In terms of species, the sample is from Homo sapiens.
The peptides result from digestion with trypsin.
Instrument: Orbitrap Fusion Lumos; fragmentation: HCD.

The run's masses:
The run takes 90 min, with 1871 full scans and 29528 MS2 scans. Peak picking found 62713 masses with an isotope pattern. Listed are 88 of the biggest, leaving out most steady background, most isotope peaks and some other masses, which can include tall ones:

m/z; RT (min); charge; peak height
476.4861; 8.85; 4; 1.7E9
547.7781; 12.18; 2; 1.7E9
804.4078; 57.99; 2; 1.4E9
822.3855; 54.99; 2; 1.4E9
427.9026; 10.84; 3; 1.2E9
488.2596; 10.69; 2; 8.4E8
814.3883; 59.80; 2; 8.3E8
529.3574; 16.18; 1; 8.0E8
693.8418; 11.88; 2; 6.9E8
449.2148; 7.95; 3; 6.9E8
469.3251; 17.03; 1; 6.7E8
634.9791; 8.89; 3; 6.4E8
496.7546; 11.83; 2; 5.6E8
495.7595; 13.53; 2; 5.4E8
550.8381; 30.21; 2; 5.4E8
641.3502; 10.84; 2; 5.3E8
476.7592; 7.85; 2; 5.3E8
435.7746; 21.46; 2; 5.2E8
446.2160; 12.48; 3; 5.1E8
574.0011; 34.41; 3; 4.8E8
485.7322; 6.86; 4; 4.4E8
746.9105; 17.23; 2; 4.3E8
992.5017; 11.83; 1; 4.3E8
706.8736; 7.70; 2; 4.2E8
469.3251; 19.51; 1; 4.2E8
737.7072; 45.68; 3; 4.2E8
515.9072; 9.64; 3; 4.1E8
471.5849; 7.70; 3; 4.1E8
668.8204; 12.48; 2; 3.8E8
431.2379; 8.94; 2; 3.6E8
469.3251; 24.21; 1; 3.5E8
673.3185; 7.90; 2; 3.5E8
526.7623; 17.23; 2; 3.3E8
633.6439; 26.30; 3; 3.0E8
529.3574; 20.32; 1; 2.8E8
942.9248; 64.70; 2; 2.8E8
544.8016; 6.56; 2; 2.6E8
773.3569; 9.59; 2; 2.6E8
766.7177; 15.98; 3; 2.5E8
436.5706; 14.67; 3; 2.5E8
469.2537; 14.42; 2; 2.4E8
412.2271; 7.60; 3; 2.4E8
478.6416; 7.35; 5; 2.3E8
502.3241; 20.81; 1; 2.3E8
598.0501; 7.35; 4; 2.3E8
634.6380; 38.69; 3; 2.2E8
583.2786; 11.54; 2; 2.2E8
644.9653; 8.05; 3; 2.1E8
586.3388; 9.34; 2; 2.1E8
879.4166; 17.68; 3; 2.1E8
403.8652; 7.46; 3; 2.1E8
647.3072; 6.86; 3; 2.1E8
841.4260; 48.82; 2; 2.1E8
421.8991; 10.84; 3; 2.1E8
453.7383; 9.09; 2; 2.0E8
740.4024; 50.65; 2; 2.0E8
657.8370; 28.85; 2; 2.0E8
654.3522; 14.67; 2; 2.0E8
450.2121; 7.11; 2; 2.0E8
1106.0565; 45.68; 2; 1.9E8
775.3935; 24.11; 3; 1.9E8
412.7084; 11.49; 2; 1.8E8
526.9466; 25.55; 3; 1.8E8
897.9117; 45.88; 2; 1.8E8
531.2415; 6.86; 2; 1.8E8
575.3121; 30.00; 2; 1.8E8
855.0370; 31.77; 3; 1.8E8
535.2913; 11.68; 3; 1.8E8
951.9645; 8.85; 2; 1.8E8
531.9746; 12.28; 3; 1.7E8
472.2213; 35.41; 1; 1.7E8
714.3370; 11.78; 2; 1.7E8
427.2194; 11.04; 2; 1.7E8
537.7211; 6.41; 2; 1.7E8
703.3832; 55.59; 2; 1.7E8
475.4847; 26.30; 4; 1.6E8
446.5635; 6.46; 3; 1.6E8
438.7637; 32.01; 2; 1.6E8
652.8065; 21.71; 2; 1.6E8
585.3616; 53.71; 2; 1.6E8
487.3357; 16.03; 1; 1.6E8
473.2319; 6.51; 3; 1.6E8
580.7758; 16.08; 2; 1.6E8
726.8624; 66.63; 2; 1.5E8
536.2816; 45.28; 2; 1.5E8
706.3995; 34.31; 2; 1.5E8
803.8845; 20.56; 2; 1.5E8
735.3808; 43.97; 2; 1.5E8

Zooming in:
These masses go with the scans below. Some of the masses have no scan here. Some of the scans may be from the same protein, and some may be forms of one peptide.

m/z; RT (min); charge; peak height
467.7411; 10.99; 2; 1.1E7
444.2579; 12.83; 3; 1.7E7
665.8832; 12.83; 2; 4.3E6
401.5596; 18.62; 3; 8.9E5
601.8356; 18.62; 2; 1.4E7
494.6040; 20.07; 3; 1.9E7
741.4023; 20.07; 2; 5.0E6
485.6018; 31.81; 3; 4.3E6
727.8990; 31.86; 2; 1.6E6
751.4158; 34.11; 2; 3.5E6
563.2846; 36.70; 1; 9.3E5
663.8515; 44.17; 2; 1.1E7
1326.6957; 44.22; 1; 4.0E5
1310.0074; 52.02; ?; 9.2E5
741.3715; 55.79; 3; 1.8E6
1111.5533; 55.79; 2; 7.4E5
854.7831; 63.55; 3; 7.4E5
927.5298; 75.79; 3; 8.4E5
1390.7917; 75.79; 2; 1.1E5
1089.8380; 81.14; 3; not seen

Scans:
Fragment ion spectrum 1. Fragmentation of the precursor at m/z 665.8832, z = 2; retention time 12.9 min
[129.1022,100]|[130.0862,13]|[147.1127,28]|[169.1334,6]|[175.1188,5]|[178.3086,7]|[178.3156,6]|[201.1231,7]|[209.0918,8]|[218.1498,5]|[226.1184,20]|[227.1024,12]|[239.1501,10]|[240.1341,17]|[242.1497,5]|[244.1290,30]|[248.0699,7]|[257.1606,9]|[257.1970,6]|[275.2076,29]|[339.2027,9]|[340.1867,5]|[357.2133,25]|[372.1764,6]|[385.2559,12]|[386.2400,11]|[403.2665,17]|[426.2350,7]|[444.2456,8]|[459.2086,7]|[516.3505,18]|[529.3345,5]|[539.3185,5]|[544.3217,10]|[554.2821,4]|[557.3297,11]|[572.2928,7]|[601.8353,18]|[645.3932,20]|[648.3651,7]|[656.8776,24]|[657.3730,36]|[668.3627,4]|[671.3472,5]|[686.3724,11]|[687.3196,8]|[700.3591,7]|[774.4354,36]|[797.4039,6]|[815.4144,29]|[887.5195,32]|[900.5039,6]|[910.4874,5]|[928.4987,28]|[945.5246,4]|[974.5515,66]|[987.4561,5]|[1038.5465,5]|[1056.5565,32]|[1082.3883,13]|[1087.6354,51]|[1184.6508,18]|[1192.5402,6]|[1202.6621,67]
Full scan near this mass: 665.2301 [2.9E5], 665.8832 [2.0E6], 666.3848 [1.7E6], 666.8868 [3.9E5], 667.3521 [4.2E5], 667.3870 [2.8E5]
Ranked matches:
1. KDLSLEEIQKK (confidence 99%)
Identified fragments:
[129.1022,100] y(1)-H2O|[130.0862,13] y(1)-NH3|[147.1127,28] y(1)|[169.1334,6] ?|[175.1188,5] ?|[178.3086,7] ?|[178.3156,6] ?|[201.1231,7] int LS|[209.0918,8] ?|[218.1498,5] ?|[226.1184,20] b(2)-H2O|[227.1024,12] b(2)-NH3|[239.1501,10] ?|[240.1341,17] ?|[242.1497,5] int IQ|[244.1290,30] b(2)|[248.0699,7] ?|[257.1606,9] int QK|[257.1970,6] y(2)-H2O|[275.2076,29] y(2)|[339.2027,9] b(3)-H2O|[340.1867,5] b(3)-NH3|[357.2133,25] b(3)|[372.1764,6] int LEE|[385.2559,12] y(3)-H2O|[386.2400,11] y(3)-NH3|[403.2665,17] y(3)|[426.2350,7] b(4)-H2O|[444.2456,8] b(4)|[459.2086,7] int SLEE|[516.3505,18] y(4)|[529.3345,5] a(5)|[539.3185,5] b(5)-H2O|[544.3217,10] y(9)++|[554.2821,4] ?|[557.3297,11] b(5)|[572.2928,7] ?|[601.8353,18] y(10)++|[645.3932,20] y(5)|[648.3651,7] ?|[656.8776,24] parent-H2O++|[657.3730,36] parent-NH3++|[668.3627,4] b(6)-H2O|[671.3472,5] ?|[686.3724,11] b(6)|[687.3196,8] ?|[700.3591,7] ?|[774.4354,36] y(6)|[797.4039,6] b(7)-H2O|[815.4144,29] b(7)|[887.5195,32] y(7)|[900.5039,6] a(8)|[910.4874,5] b(8)-H2O|[928.4987,28] b(8)|[945.5246,4] ?|[974.5515,66] y(8)|[987.4561,5] ?|[1038.5465,5] b(9)-H2O|[1056.5565,32] b(9)|[1082.3883,13] ?|[1087.6354,51] y(9)|[1184.6508,18] b(10)|[1192.5402,6] ?|[1202.6621,67] y(10)

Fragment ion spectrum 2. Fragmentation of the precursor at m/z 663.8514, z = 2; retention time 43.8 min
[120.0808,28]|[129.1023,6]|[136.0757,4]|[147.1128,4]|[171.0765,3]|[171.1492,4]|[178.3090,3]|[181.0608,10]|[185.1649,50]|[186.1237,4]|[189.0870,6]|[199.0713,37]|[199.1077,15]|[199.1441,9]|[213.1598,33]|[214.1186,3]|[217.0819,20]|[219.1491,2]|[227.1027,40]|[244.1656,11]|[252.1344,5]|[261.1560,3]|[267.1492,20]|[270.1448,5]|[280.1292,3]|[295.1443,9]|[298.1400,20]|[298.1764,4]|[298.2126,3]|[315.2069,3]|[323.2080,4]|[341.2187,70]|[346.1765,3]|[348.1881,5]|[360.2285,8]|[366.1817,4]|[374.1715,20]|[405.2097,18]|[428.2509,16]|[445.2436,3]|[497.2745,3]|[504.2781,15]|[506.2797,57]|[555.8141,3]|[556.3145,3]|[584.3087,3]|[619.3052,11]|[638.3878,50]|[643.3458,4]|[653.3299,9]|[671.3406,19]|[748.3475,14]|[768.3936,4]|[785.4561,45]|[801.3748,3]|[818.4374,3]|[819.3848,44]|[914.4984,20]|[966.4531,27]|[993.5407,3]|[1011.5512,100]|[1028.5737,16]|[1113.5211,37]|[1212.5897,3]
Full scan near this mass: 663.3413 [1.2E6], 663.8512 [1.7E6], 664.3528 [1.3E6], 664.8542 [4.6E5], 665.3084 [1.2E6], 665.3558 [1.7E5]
Ranked matches:
1. ESVPEFPLSPPK (confidence 99%)
Identified fragments:
[120.0808,28] immonium F|[129.1023,6] y(1)-H2O|[136.0757,4] ?|[147.1128,4] y(1)|[171.0765,3] ?|[171.1492,4] ?|[178.3090,3] ?|[181.0608,10] ?|[185.1649,50] ?|[186.1237,4] ?|[189.0870,6] a(2)|[199.0713,37] b(2)-H2O|[199.1077,15] int PE-CO|[199.1441,9] ?|[213.1598,33] ?|[214.1186,3] ?|[217.0819,20] b(2)|[219.1491,2] ?|[227.1027,40] int PE|[244.1656,11] y(2)|[252.1344,5] ?|[261.1560,3] ?|[267.1492,20] ?|[270.1448,5] ?|[280.1292,3] ?|[295.1443,9] ?|[298.1400,20] b(3)-H2O|[298.1764,4] int PLS|[298.2126,3] ?|[315.2069,3] ?|[323.2080,4] y(3)-H2O|[341.2187,70] y(3)|[346.1765,3] ?|[348.1881,5] ?|[360.2285,8] ?|[366.1817,4] ?|[374.1715,20] int PEF|[405.2097,18] ?|[428.2509,16] y(4)|[445.2436,3] int FPLS|[497.2745,3] y(9)-H2O++|[504.2781,15] ?|[506.2797,57] y(9)++|[555.8141,3] y(10)++|[556.3145,3] y(10)++ isotope|[584.3087,3] int PEFPL|[619.3052,11] ?|[638.3878,50] y(6)|[643.3458,4] ?|[653.3299,9] ?|[671.3406,19] int PEFPLS|[748.3475,14] ?|[768.3936,4] ?|[785.4561,45] y(7)|[801.3748,3] ?|[818.4374,3] ?|[819.3848,44] ?|[914.4984,20] y(8)|[966.4531,27] ?|[993.5407,3] y(9)-H2O|[1011.5512,100] y(9)|[1028.5737,16] ?|[1113.5211,37] ?|[1212.5897,3] ?

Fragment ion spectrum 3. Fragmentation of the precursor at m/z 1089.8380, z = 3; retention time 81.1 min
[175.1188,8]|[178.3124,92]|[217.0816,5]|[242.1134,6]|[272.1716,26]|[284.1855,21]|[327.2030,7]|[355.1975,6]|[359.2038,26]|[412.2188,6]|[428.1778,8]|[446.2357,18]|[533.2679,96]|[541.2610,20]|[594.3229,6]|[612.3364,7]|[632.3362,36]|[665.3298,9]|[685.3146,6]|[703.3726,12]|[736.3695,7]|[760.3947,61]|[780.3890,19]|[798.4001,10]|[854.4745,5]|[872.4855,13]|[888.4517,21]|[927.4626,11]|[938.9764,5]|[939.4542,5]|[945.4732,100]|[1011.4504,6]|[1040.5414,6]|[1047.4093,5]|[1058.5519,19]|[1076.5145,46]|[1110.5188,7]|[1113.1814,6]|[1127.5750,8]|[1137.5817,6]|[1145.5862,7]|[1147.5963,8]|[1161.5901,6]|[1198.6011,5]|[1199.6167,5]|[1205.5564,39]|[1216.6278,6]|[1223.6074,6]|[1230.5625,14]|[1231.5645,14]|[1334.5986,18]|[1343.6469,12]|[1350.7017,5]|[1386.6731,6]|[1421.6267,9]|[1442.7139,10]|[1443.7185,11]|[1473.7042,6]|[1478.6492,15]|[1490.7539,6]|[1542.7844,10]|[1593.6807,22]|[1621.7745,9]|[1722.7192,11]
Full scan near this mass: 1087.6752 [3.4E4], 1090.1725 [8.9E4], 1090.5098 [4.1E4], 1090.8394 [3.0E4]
Ranked matches:
1. DAPSGIGSIFLSASELEDGSEEMGQGAVSSSPR (confidence 99%)
Identified fragments:
[175.1188,8] y(1)|[178.3124,92] ?|[217.0816,5] int SE|[242.1134,6] int PSG|[272.1716,26] y(2)|[284.1855,21] ?|[327.2030,7] ?|[355.1975,6] int PSGI|[359.2038,26] y(3)|[412.2188,6] int PSGIG|[428.1778,8] b(5)|[446.2357,18] y(4)|[533.2679,96] y(5)|[541.2610,20] b(6)|[594.3229,6] ?|[612.3364,7] ?|[632.3362,36] y(6)|[665.3298,9] ?|[685.3146,6] b(8)|[703.3726,12] y(7)|[736.3695,7] ?|[760.3947,61] y(8)|[780.3890,19] b(9)-H2O|[798.4001,10] b(9)|[854.4745,5] ?|[872.4855,13] ?|[888.4517,21] y(9)|[927.4626,11] b(10)-H2O|[938.9764,5] ?|[939.4542,5] ?|[945.4732,100] b(10)|[1011.4504,6] ?|[1040.5414,6] b(11)-H2O|[1047.4093,5] ?|[1058.5519,19] b(11)|[1076.5145,46] y(11)|[1110.5188,7] ?|[1113.1814,6] ?|[1127.5750,8] b(12)-H2O|[1137.5817,6] ?|[1145.5862,7] b(12)|[1147.5963,8] ?|[1161.5901,6] ?|[1198.6011,5] b(13)-H2O|[1199.6167,5] ?|[1205.5564,39] y(12)|[1216.6278,6] b(13)|[1223.6074,6] ?|[1230.5625,14] ?|[1231.5645,14] ?|[1334.5986,18] y(13)|[1343.6469,12] ?|[1350.7017,5] ?|[1386.6731,6] ?|[1421.6267,9] y(14)|[1442.7139,10] ?|[1443.7185,11] ?|[1473.7042,6] ?|[1478.6492,15] y(15)|[1490.7539,6] ?|[1542.7844,10] ?|[1593.6807,22] y(16)|[1621.7745,9] ?|[1722.7192,11] y(17)

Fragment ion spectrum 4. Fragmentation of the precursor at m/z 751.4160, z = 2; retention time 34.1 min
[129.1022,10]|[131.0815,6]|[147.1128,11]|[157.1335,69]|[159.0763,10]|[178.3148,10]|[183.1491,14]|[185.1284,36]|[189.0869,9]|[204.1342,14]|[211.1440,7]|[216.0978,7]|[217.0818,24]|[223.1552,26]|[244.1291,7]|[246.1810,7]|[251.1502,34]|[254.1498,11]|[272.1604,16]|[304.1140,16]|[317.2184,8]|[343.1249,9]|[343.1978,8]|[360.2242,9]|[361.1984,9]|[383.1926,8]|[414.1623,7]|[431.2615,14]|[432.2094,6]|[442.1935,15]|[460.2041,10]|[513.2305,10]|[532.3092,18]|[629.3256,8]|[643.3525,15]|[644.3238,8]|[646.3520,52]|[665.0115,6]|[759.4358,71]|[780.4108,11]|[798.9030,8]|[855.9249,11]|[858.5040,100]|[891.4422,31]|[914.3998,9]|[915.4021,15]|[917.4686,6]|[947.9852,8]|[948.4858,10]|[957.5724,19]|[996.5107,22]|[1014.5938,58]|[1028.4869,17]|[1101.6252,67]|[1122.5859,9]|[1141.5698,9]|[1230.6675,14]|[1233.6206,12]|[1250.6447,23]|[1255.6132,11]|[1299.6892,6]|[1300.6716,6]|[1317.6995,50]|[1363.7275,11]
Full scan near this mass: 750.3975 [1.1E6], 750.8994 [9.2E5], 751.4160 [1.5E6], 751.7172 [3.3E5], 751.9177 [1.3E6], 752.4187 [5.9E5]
Ranked matches: unassigned

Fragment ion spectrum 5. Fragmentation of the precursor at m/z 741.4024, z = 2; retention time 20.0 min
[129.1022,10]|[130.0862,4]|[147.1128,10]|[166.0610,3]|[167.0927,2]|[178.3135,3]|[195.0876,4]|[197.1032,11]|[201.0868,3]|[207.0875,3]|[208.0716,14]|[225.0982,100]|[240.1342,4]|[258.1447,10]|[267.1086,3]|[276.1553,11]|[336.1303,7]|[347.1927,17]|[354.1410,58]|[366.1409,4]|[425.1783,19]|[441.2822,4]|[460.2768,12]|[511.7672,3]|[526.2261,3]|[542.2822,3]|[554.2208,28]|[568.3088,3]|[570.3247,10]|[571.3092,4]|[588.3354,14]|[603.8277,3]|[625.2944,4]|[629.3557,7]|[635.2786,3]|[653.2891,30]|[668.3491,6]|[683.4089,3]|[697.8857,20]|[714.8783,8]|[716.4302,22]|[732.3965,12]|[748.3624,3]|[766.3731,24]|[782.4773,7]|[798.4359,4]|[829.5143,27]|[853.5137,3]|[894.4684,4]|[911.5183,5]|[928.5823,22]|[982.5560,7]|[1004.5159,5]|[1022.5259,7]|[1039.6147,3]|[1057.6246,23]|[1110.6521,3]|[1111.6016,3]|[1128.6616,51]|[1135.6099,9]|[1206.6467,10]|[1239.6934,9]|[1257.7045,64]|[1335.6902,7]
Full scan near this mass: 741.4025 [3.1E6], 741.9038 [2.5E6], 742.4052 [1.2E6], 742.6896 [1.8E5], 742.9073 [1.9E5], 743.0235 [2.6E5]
Ranked matches:
1. SHEAEVLKQLAEK (confidence 99%)
Identified fragments:
[129.1022,10] y(1)-H2O|[130.0862,4] y(1)-NH3|[147.1128,10] y(1)|[166.0610,3] ?|[167.0927,2] ?|[178.3135,3] ?|[195.0876,4] ?|[197.1032,11] a(2)|[201.0868,3] int EA|[207.0875,3] b(2)-H2O|[208.0716,14] ?|[225.0982,100] b(2)|[240.1342,4] ?|[258.1447,10] y(2)-H2O|[267.1086,3] int HE|[276.1553,11] y(2)|[336.1303,7] b(3)-H2O|[347.1927,17] y(3)|[354.1410,58] b(3)|[366.1409,4] ?|[425.1783,19] b(4)|[441.2822,4] int KQLA|[460.2768,12] y(4)|[511.7672,3] b(9)++|[526.2261,3] a(5)|[542.2822,3] ?|[554.2208,28] b(5)|[568.3088,3] b(10)++|[570.3247,10] y(5)-H2O|[571.3092,4] y(5)-NH3|[588.3354,14] y(5)|[603.8277,3] b(11)++|[625.2944,4] a(6)|[629.3557,7] y(11)++|[635.2786,3] b(6)-H2O|[653.2891,30] b(6)|[668.3491,6] b(12)++|[683.4089,3] ?|[697.8857,20] y(12)++|[714.8783,8] ?|[716.4302,22] y(6)|[732.3965,12] parent-H2O++|[748.3624,3] b(7)-H2O|[766.3731,24] b(7)|[782.4773,7] ?|[798.4359,4] ?|[829.5143,27] y(7)|[853.5137,3] ?|[894.4684,4] b(8)|[911.5183,5] ?|[928.5823,22] y(8)|[982.5560,7] ?|[1004.5159,5] b(9)-H2O|[1022.5259,7] b(9)|[1039.6147,3] y(9)-H2O|[1057.6246,23] y(9)|[1110.6521,3] y(10)-H2O|[1111.6016,3] ?|[1128.6616,51] y(10)|[1135.6099,9] b(10)|[1206.6467,10] b(11)|[1239.6934,9] y(11)-H2O|[1257.7045,64] y(11)|[1335.6902,7] b(12)

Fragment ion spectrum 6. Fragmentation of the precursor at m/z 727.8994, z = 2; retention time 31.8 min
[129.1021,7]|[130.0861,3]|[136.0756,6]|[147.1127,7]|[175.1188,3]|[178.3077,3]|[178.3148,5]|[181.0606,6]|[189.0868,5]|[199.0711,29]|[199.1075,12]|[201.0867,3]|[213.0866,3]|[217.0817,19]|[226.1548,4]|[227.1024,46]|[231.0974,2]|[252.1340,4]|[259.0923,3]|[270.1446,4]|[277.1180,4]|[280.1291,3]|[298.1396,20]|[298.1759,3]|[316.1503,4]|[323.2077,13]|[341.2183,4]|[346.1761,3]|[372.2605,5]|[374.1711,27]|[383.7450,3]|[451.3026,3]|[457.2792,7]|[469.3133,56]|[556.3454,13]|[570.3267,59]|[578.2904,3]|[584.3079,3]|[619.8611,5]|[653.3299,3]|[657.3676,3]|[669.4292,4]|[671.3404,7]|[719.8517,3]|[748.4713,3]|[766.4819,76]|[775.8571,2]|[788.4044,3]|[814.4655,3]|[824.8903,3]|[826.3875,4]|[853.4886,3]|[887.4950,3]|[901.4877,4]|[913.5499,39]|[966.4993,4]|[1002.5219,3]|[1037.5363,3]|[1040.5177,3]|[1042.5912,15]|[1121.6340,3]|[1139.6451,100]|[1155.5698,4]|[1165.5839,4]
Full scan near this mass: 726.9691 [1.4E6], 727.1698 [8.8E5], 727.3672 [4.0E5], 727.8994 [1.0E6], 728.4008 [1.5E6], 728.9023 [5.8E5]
Relative to scan 2, the neutral mass is about 128.10 Da heavier. Shared peaks include scan 2's b(2) and y(1). Shifted by that mass: that scan's y(2) to 372.26 (y(3) here), y(3) to 469.31 (y(4) here), y(4) to 556.35 (y(5) here), y(6) to 766.48 (y(7) here), y(7) to 913.55 (y(8) here).
Ranked matches:
1. ESVPEFPLSPPKK (confidence 99%)
Identified fragments:
[129.1021,7] y(1)-H2O|[130.0861,3] y(1)-NH3|[136.0756,6] ?|[147.1127,7] y(1)|[175.1188,3] ?|[178.3077,3] ?|[178.3148,5] ?|[181.0606,6] ?|[189.0868,5] a(2)|[199.0711,29] b(2)-H2O|[199.1075,12] int PE-CO|[201.0867,3] ?|[213.0866,3] ?|[217.0817,19] b(2)|[226.1548,4] int PK|[227.1024,46] int PE|[231.0974,2] ?|[252.1340,4] ?|[259.0923,3] ?|[270.1446,4] ?|[277.1180,4] int EF|[280.1291,3] ?|[298.1396,20] b(3)-H2O|[298.1759,3] int PLS|[316.1503,4] b(3)|[323.2077,13] int PPK|[341.2183,4] ?|[346.1761,3] ?|[372.2605,5] y(3)|[374.1711,27] int PEF|[383.7450,3] y(7)++|[451.3026,3] y(4)-H2O|[457.2792,7] y(8)++|[469.3133,56] y(4)|[556.3454,13] y(5)|[570.3267,59] y(10)++|[578.2904,3] ?|[584.3079,3] int PEFPL|[619.8611,5] y(11)++|[653.3299,3] ?|[657.3676,3] ?|[669.4292,4] y(6)|[671.3404,7] int PEFPLS|[719.8517,3] ?|[748.4713,3] y(7)-H2O|[766.4819,76] y(7)|[775.8571,2] ?|[788.4044,3] ?|[814.4655,3] ?|[824.8903,3] ?|[826.3875,4] ?|[853.4886,3] ?|[887.4950,3] ?|[901.4877,4] ?|[913.5499,39] y(8)|[966.4993,4] ?|[1002.5219,3] ?|[1037.5363,3] ?|[1040.5177,3] ?|[1042.5912,15] y(9)|[1121.6340,3] y(10)-H2O|[1139.6451,100] y(10)|[1155.5698,4] ?|[1165.5839,4] ?

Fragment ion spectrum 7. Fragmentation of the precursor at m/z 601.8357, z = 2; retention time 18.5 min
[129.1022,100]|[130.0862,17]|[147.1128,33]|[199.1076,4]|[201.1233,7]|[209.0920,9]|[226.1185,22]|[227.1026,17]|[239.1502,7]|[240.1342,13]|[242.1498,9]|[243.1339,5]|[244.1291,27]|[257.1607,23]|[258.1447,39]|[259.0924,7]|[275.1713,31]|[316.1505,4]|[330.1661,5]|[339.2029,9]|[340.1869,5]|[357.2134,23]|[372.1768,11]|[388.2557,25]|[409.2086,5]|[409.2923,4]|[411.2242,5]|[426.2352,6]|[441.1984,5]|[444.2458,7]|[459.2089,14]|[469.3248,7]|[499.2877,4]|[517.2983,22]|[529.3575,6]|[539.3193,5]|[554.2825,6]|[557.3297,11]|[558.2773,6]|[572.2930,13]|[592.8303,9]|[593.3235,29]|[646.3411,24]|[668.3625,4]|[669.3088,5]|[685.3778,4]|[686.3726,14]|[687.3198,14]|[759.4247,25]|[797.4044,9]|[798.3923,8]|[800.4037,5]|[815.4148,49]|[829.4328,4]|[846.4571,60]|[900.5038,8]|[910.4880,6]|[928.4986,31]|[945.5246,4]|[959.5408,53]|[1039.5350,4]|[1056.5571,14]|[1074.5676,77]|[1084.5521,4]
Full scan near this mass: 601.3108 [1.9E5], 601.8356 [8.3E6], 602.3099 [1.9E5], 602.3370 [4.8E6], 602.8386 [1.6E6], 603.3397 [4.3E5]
Against scan 1, the neutral mass is about 128.10 Da lighter. Shared peaks include scan 1's b(3), b(4), b(5), b(6), b(7), b(8), b(9) and y(1). Shifted by that mass: that scan's y(3) to 275.17 (y(2) here), y(4) to 388.26 (y(3) here), y(5) to 517.30 (y(4) here), y(6) to 646.34 (y(5) here), y(7) to 759.42 (y(6) here).
Ranked matches:
1. KDLSLEEIQK (confidence 99%)
Identified fragments:
[129.1022,100] y(1)-H2O|[130.0862,17] y(1)-NH3|[147.1128,33] y(1)|[199.1076,4] ?|[201.1233,7] int LS|[209.0920,9] ?|[226.1185,22] b(2)-H2O|[227.1026,17] b(2)-NH3|[239.1502,7] ?|[240.1342,13] ?|[242.1498,9] int IQ|[243.1339,5] int LE|[244.1291,27] b(2)|[257.1607,23] y(2)-H2O|[258.1447,39] y(2)-NH3|[259.0924,7] int EE|[275.1713,31] y(2)|[316.1505,4] int DLS|[330.1661,5] int SLE|[339.2029,9] b(3)-H2O|[340.1869,5] b(3)-NH3|[357.2134,23] b(3)|[372.1768,11] int LEE|[388.2557,25] y(3)|[409.2086,5] ?|[409.2923,4] ?|[411.2242,5] ?|[426.2352,6] b(4)-H2O|[441.1984,5] ?|[444.2458,7] b(4)|[459.2089,14] int SLEE|[469.3248,7] ?|[499.2877,4] y(4)-H2O|[517.2983,22] y(4)|[529.3575,6] ?|[539.3193,5] b(5)-H2O|[554.2825,6] ?|[557.3297,11] b(5)|[558.2773,6] ?|[572.2930,13] ?|[592.8303,9] parent-H2O++|[593.3235,29] parent-NH3++|[646.3411,24] y(5)|[668.3625,4] b(6)-H2O|[669.3088,5] ?|[685.3778,4] ?|[686.3726,14] b(6)|[687.3198,14] ?|[759.4247,25] y(6)|[797.4044,9] b(7)-H2O|[798.3923,8] b(7)-NH3|[800.4037,5] ?|[815.4148,49] b(7)|[829.4328,4] y(7)-NH3|[846.4571,60] y(7)|[900.5038,8] a(8)|[910.4880,6] b(8)-H2O|[928.4986,31] b(8)|[945.5246,4] ?|[959.5408,53] y(8)|[1039.5350,4] b(9)-NH3|[1056.5571,14] b(9)|[1074.5676,77] y(9)|[1084.5521,4] ?

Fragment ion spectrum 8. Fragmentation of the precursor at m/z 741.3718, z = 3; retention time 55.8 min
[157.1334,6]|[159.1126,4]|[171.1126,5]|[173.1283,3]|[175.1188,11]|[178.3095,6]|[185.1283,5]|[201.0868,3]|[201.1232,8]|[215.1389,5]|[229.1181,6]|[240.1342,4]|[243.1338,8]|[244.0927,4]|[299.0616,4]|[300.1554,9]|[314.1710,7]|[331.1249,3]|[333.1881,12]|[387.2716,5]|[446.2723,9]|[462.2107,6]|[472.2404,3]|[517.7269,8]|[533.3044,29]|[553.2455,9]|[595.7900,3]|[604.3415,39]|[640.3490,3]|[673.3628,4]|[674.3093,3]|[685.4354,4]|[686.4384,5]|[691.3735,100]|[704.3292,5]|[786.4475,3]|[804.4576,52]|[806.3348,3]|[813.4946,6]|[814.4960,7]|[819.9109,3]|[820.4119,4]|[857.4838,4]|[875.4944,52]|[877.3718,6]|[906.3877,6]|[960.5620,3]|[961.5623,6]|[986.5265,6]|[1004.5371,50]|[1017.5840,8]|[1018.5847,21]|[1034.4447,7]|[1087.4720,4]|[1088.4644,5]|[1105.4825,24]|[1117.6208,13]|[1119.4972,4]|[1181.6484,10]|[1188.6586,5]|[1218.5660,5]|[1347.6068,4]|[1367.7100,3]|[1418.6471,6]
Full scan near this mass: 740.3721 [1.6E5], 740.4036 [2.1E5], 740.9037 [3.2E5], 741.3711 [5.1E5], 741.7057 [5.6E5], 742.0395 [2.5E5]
Ranked matches:
1. VEKDTMSDQALEALSASLGTR (confidence 99%)
Identified fragments:
[157.1334,6] int AL-CO|[159.1126,4] ?|[171.1126,5] ?|[173.1283,3] ?|[175.1188,11] y(1)|[178.3095,6] ?|[185.1283,5] int AL|[201.0868,3] int EA|[201.1232,8] a(2)|[215.1389,5] int LE-CO|[229.1181,6] b(2)|[240.1342,4] ?|[243.1338,8] int LE|[244.0927,4] int DQ|[299.0616,4] ?|[300.1554,9] ?|[314.1710,7] int ALE|[331.1249,3] int SDQ|[333.1881,12] y(3)|[387.2716,5] ?|[446.2723,9] y(4)|[462.2107,6] ?|[472.2404,3] b(4)|[517.7269,8] b(9)++|[533.3044,29] y(5)|[553.2455,9] b(10)++|[595.7900,3] ?|[604.3415,39] y(6)|[640.3490,3] ?|[673.3628,4] y(7)-H2O|[674.3093,3] b(12)++|[685.4354,4] ?|[686.4384,5] ?|[691.3735,100] y(7)|[704.3292,5] b(6)|[786.4475,3] y(8)-H2O|[804.4576,52] y(8)|[806.3348,3] ?|[813.4946,6] ?|[814.4960,7] ?|[819.9109,3] ?|[820.4119,4] ?|[857.4838,4] y(9)-H2O|[875.4944,52] y(9)|[877.3718,6] ?|[906.3877,6] b(8)|[960.5620,3] ?|[961.5623,6] ?|[986.5265,6] y(10)-H2O|[1004.5371,50] y(10)|[1017.5840,8] ?|[1018.5847,21] ?|[1034.4447,7] b(9)|[1087.4720,4] b(10)-H2O|[1088.4644,5] b(10)-NH3|[1105.4825,24] b(10)|[1117.6208,13] y(11)|[1119.4972,4] ?|[1181.6484,10] ?|[1188.6586,5] y(12)|[1218.5660,5] b(11)|[1347.6068,4] b(12)|[1367.7100,3] ?|[1418.6471,6] b(13)
Likely interfering peptide: LGEYGFQNALIVR [z=2] - b(2) 171.11, b(3) 300.16, y(3) 387.27, y(6) 685.44, y(7) 813.49, y(8) 960.56, y(9) 1017.58

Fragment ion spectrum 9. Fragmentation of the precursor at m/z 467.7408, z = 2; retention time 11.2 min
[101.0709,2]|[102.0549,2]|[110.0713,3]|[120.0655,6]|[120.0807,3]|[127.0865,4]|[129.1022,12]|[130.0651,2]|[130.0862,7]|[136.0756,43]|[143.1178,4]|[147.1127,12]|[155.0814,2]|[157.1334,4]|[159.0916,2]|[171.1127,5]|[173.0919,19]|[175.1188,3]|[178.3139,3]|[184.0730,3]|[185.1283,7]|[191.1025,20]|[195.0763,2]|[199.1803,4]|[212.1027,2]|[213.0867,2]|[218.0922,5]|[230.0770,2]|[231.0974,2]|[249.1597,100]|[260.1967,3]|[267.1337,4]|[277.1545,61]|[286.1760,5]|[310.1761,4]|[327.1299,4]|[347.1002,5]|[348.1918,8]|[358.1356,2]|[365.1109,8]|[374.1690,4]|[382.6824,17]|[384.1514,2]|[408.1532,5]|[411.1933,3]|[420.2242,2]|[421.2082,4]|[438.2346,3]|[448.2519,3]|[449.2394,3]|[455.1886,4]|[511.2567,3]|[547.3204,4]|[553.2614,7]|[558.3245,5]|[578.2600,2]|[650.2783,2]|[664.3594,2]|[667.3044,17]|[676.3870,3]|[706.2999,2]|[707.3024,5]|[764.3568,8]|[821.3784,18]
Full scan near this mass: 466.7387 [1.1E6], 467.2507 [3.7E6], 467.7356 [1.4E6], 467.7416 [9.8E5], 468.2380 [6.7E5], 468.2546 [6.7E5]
Ranked matches:
1. EESTEVLK (confidence 90%)
Identified fragments:
[101.0709,2] ?|[102.0549,2] a(1)|[110.0713,3] ?|[120.0655,6] ?|[120.0807,3] ?|[127.0865,4] ?|[129.1022,12] y(1)-H2O|[130.0651,2] ?|[130.0862,7] y(1)-NH3|[136.0756,43] ?|[143.1178,4] ?|[147.1127,12] y(1)|[155.0814,2] ?|[157.1334,4] ?|[159.0916,2] ?|[171.1127,5] ?|[173.0919,19] ?|[175.1188,3] ?|[178.3139,3] ?|[184.0730,3] ?|[185.1283,7] ?|[191.1025,20] ?|[195.0763,2] ?|[199.1803,4] ?|[212.1027,2] ?|[213.0867,2] ?|[218.0922,5] ?|[230.0770,2] ?|[231.0974,2] a(2)|[249.1597,100] ?|[260.1967,3] y(2)|[267.1337,4] ?|[277.1545,61] ?|[286.1760,5] y(5)-H2O++|[310.1761,4] ?|[327.1299,4] ?|[347.1002,5] ?|[348.1918,8] ?|[358.1356,2] ?|[365.1109,8] ?|[374.1690,4] ?|[382.6824,17] ?|[384.1514,2] ?|[408.1532,5] ?|[411.1933,3] ?|[420.2242,2] ?|[421.2082,4] ?|[438.2346,3] ?|[448.2519,3] ?|[449.2394,3] ?|[455.1886,4] ?|[511.2567,3] ?|[547.3204,4] ?|[553.2614,7] ?|[558.3245,5] ?|[578.2600,2] ?|[650.2783,2] ?|[664.3594,2] ?|[667.3044,17] ?|[676.3870,3] y(6)|[706.2999,2] ?|[707.3024,5] ?|[764.3568,8] ?|[821.3784,18] ?

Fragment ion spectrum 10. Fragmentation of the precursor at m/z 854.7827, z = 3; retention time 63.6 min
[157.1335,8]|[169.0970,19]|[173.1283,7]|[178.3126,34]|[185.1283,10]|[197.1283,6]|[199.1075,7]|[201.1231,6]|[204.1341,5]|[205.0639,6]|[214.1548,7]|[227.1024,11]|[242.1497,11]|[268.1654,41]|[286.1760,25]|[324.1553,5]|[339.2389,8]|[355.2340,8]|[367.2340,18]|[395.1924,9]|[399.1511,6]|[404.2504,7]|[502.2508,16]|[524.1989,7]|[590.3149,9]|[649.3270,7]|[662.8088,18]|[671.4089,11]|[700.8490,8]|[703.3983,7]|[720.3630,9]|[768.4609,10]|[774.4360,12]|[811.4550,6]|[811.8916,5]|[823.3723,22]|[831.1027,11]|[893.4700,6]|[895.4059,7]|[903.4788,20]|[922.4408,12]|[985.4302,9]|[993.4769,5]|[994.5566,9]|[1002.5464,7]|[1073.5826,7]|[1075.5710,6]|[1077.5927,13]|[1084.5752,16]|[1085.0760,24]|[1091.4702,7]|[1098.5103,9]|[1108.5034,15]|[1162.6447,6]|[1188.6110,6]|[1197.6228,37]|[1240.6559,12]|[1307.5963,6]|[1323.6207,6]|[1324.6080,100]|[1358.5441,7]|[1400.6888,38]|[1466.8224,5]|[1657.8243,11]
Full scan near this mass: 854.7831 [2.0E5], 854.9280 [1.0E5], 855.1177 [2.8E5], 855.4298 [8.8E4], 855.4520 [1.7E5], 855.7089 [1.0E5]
Ranked matches:
1. APPEPATLKGTVPDDAVEALADSLGK (confidence 99%)
Identified fragments:
[157.1335,8] ?|[169.0970,19] b(2)|[173.1283,7] ?|[178.3126,34] ?|[185.1283,10] ?|[197.1283,6] ?|[199.1075,7] ?|[201.1231,6] ?|[204.1341,5] y(2)|[205.0639,6] ?|[214.1548,7] ?|[227.1024,11] ?|[242.1497,11] ?|[268.1654,41] int ATL-H2O|[286.1760,25] int ATL|[324.1553,5] int PPE|[339.2389,8] ?|[355.2340,8] ?|[367.2340,18] ?|[395.1924,9] b(4)|[399.1511,6] int PDDA|[404.2504,7] y(4)|[502.2508,16] y(5)-NH3|[524.1989,7] ?|[590.3149,9] y(6)|[649.3270,7] ?|[662.8088,18] ?|[671.4089,11] ?|[700.8490,8] y(14)++|[703.3983,7] y(7)|[720.3630,9] ?|[768.4609,10] ?|[774.4360,12] y(8)|[811.4550,6] ?|[811.8916,5] ?|[823.3723,22] ?|[831.1027,11] y(25)+++|[893.4700,6] y(18)++|[895.4059,7] ?|[903.4788,20] y(9)|[922.4408,12] ?|[985.4302,9] ?|[993.4769,5] ?|[994.5566,9] ?|[1002.5464,7] y(10)|[1073.5826,7] y(11)|[1075.5710,6] y(22)-H2O++|[1077.5927,13] ?|[1084.5752,16] y(22)++|[1085.0760,24] y(22)++ isotope|[1091.4702,7] ?|[1098.5103,9] ?|[1108.5034,15] ?|[1162.6447,6] b(12)|[1188.6110,6] y(12)|[1197.6228,37] y(24)++|[1240.6559,12] ?|[1307.5963,6] ?|[1323.6207,6] ?|[1324.6080,100] ?|[1358.5441,7] ?|[1400.6888,38] y(14)|[1466.8224,5] ?|[1657.8243,11] y(17)

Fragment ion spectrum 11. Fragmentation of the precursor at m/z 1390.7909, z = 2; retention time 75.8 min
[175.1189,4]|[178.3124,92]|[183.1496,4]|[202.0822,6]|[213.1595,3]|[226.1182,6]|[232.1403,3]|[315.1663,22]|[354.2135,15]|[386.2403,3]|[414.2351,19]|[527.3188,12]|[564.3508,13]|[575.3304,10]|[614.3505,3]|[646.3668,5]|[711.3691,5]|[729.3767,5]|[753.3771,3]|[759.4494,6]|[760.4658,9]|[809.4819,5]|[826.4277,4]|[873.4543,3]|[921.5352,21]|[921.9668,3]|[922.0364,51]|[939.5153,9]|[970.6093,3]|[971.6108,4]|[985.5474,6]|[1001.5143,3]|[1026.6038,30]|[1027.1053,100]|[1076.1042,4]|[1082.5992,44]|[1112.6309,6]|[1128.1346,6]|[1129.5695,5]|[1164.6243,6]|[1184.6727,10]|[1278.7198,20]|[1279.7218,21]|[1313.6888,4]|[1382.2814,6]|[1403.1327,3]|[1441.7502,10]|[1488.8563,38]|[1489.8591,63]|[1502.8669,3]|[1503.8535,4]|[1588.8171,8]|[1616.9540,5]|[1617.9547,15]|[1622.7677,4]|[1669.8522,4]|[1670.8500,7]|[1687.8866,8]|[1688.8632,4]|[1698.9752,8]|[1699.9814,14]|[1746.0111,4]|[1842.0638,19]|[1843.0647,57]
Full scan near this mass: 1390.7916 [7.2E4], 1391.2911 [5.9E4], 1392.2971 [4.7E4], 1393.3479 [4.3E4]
Ranked matches:
1. SNLVISDPIPGAKPLPVPPELAPFVGR (confidence 99%)
Identified fragments:
[175.1189,4] y(1)|[178.3124,92] ?|[183.1496,4] ?|[202.0822,6] b(2)|[213.1595,3] ?|[226.1182,6] int PGA|[232.1403,3] y(2)|[315.1663,22] b(3)|[354.2135,15] int PGAK|[386.2403,3] a(4)|[414.2351,19] b(4)|[527.3188,12] b(5)|[564.3508,13] int PIPGAK|[575.3304,10] y(5)|[614.3505,3] b(6)|[646.3668,5] y(6)|[711.3691,5] b(7)-H2O|[729.3767,5] b(7)|[753.3771,3] ?|[759.4494,6] y(7)|[760.4658,9] ?|[809.4819,5] ?|[826.4277,4] b(8)|[873.4543,3] ?|[921.5352,21] y(18)++|[921.9668,3] ?|[922.0364,51] ?|[939.5153,9] b(9)|[970.6093,3] ?|[971.6108,4] ?|[985.5474,6] y(9)|[1001.5143,3] ?|[1026.6038,30] y(20)++|[1027.1053,100] ?|[1076.1042,4] ?|[1082.5992,44] y(10)|[1112.6309,6] ?|[1128.1346,6] ?|[1129.5695,5] ?|[1164.6243,6] b(12)|[1184.6727,10] ?|[1278.7198,20] y(12)|[1279.7218,21] y(12) isotope|[1313.6888,4] ?|[1382.2814,6] parent-NH3++|[1403.1327,3] ?|[1441.7502,10] ?|[1488.8563,38] y(14)|[1489.8591,63] y(14) isotope|[1502.8669,3] b(15)|[1503.8535,4] ?|[1588.8171,8] ?|[1616.9540,5] y(15)|[1617.9547,15] ?|[1622.7677,4] ?|[1669.8522,4] ?|[1670.8500,7] ?|[1687.8866,8] ?|[1688.8632,4] ?|[1698.9752,8] b(17)|[1699.9814,14] b(17) isotope|[1746.0111,4] ?|[1842.0638,19] y(18)|[1843.0647,57] ?

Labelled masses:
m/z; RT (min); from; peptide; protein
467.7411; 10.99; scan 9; EESTEVLK; CAST
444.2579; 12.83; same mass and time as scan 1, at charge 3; KDLSLEEIQKK; STMN1 (or a close relative)
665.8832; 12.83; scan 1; KDLSLEEIQKK; STMN1 (or a close relative)
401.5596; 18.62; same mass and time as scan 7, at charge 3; KDLSLEEIQK; STMN1 (or a close relative)
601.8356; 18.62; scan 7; KDLSLEEIQK; STMN1 (or a close relative)
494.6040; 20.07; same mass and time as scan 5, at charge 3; SHEAEVLKQLAEK; STMN1
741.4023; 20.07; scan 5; SHEAEVLKQLAEK; STMN1
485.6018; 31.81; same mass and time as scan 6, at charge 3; ESVPEFPLSPPKK; STMN1
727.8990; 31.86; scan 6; ESVPEFPLSPPKK; STMN1
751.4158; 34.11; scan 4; unknown; -
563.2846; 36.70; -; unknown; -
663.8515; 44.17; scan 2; ESVPEFPLSPPK; STMN1
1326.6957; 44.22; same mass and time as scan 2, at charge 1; ESVPEFPLSPPK; STMN1
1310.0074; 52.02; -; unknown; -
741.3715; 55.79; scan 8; VEKDTMSDQALEALSASLGTR; CAST
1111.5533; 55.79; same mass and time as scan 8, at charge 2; VEKDTMSDQALEALSASLGTR; CAST
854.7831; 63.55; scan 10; APPEPATLKGTVPDDAVEALADSLGK; CAST
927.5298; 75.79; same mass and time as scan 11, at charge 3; SNLVISDPIPGAKPLPVPPELAPFVGR; BAIAP2
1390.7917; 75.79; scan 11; SNLVISDPIPGAKPLPVPPELAPFVGR; BAIAP2
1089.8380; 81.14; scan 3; DAPSGIGSIFLSASELEDGSEEMGQGAVSSSPR; IFIT3

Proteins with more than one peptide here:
- Scans 1, 2, 5, 6 and 7: 5 peptides of Stathmin (STMN1, P16949). These scans cover residues 30-53 and 63-75 of its 149 residues. 2 of the peptides could also come from a close relative.
- Scans 8, 9 and 10: 3 peptides of Calpastatin (CAST, P20810). These scans cover residues 254-261, 281-301 and 418-443 of its 708 residues.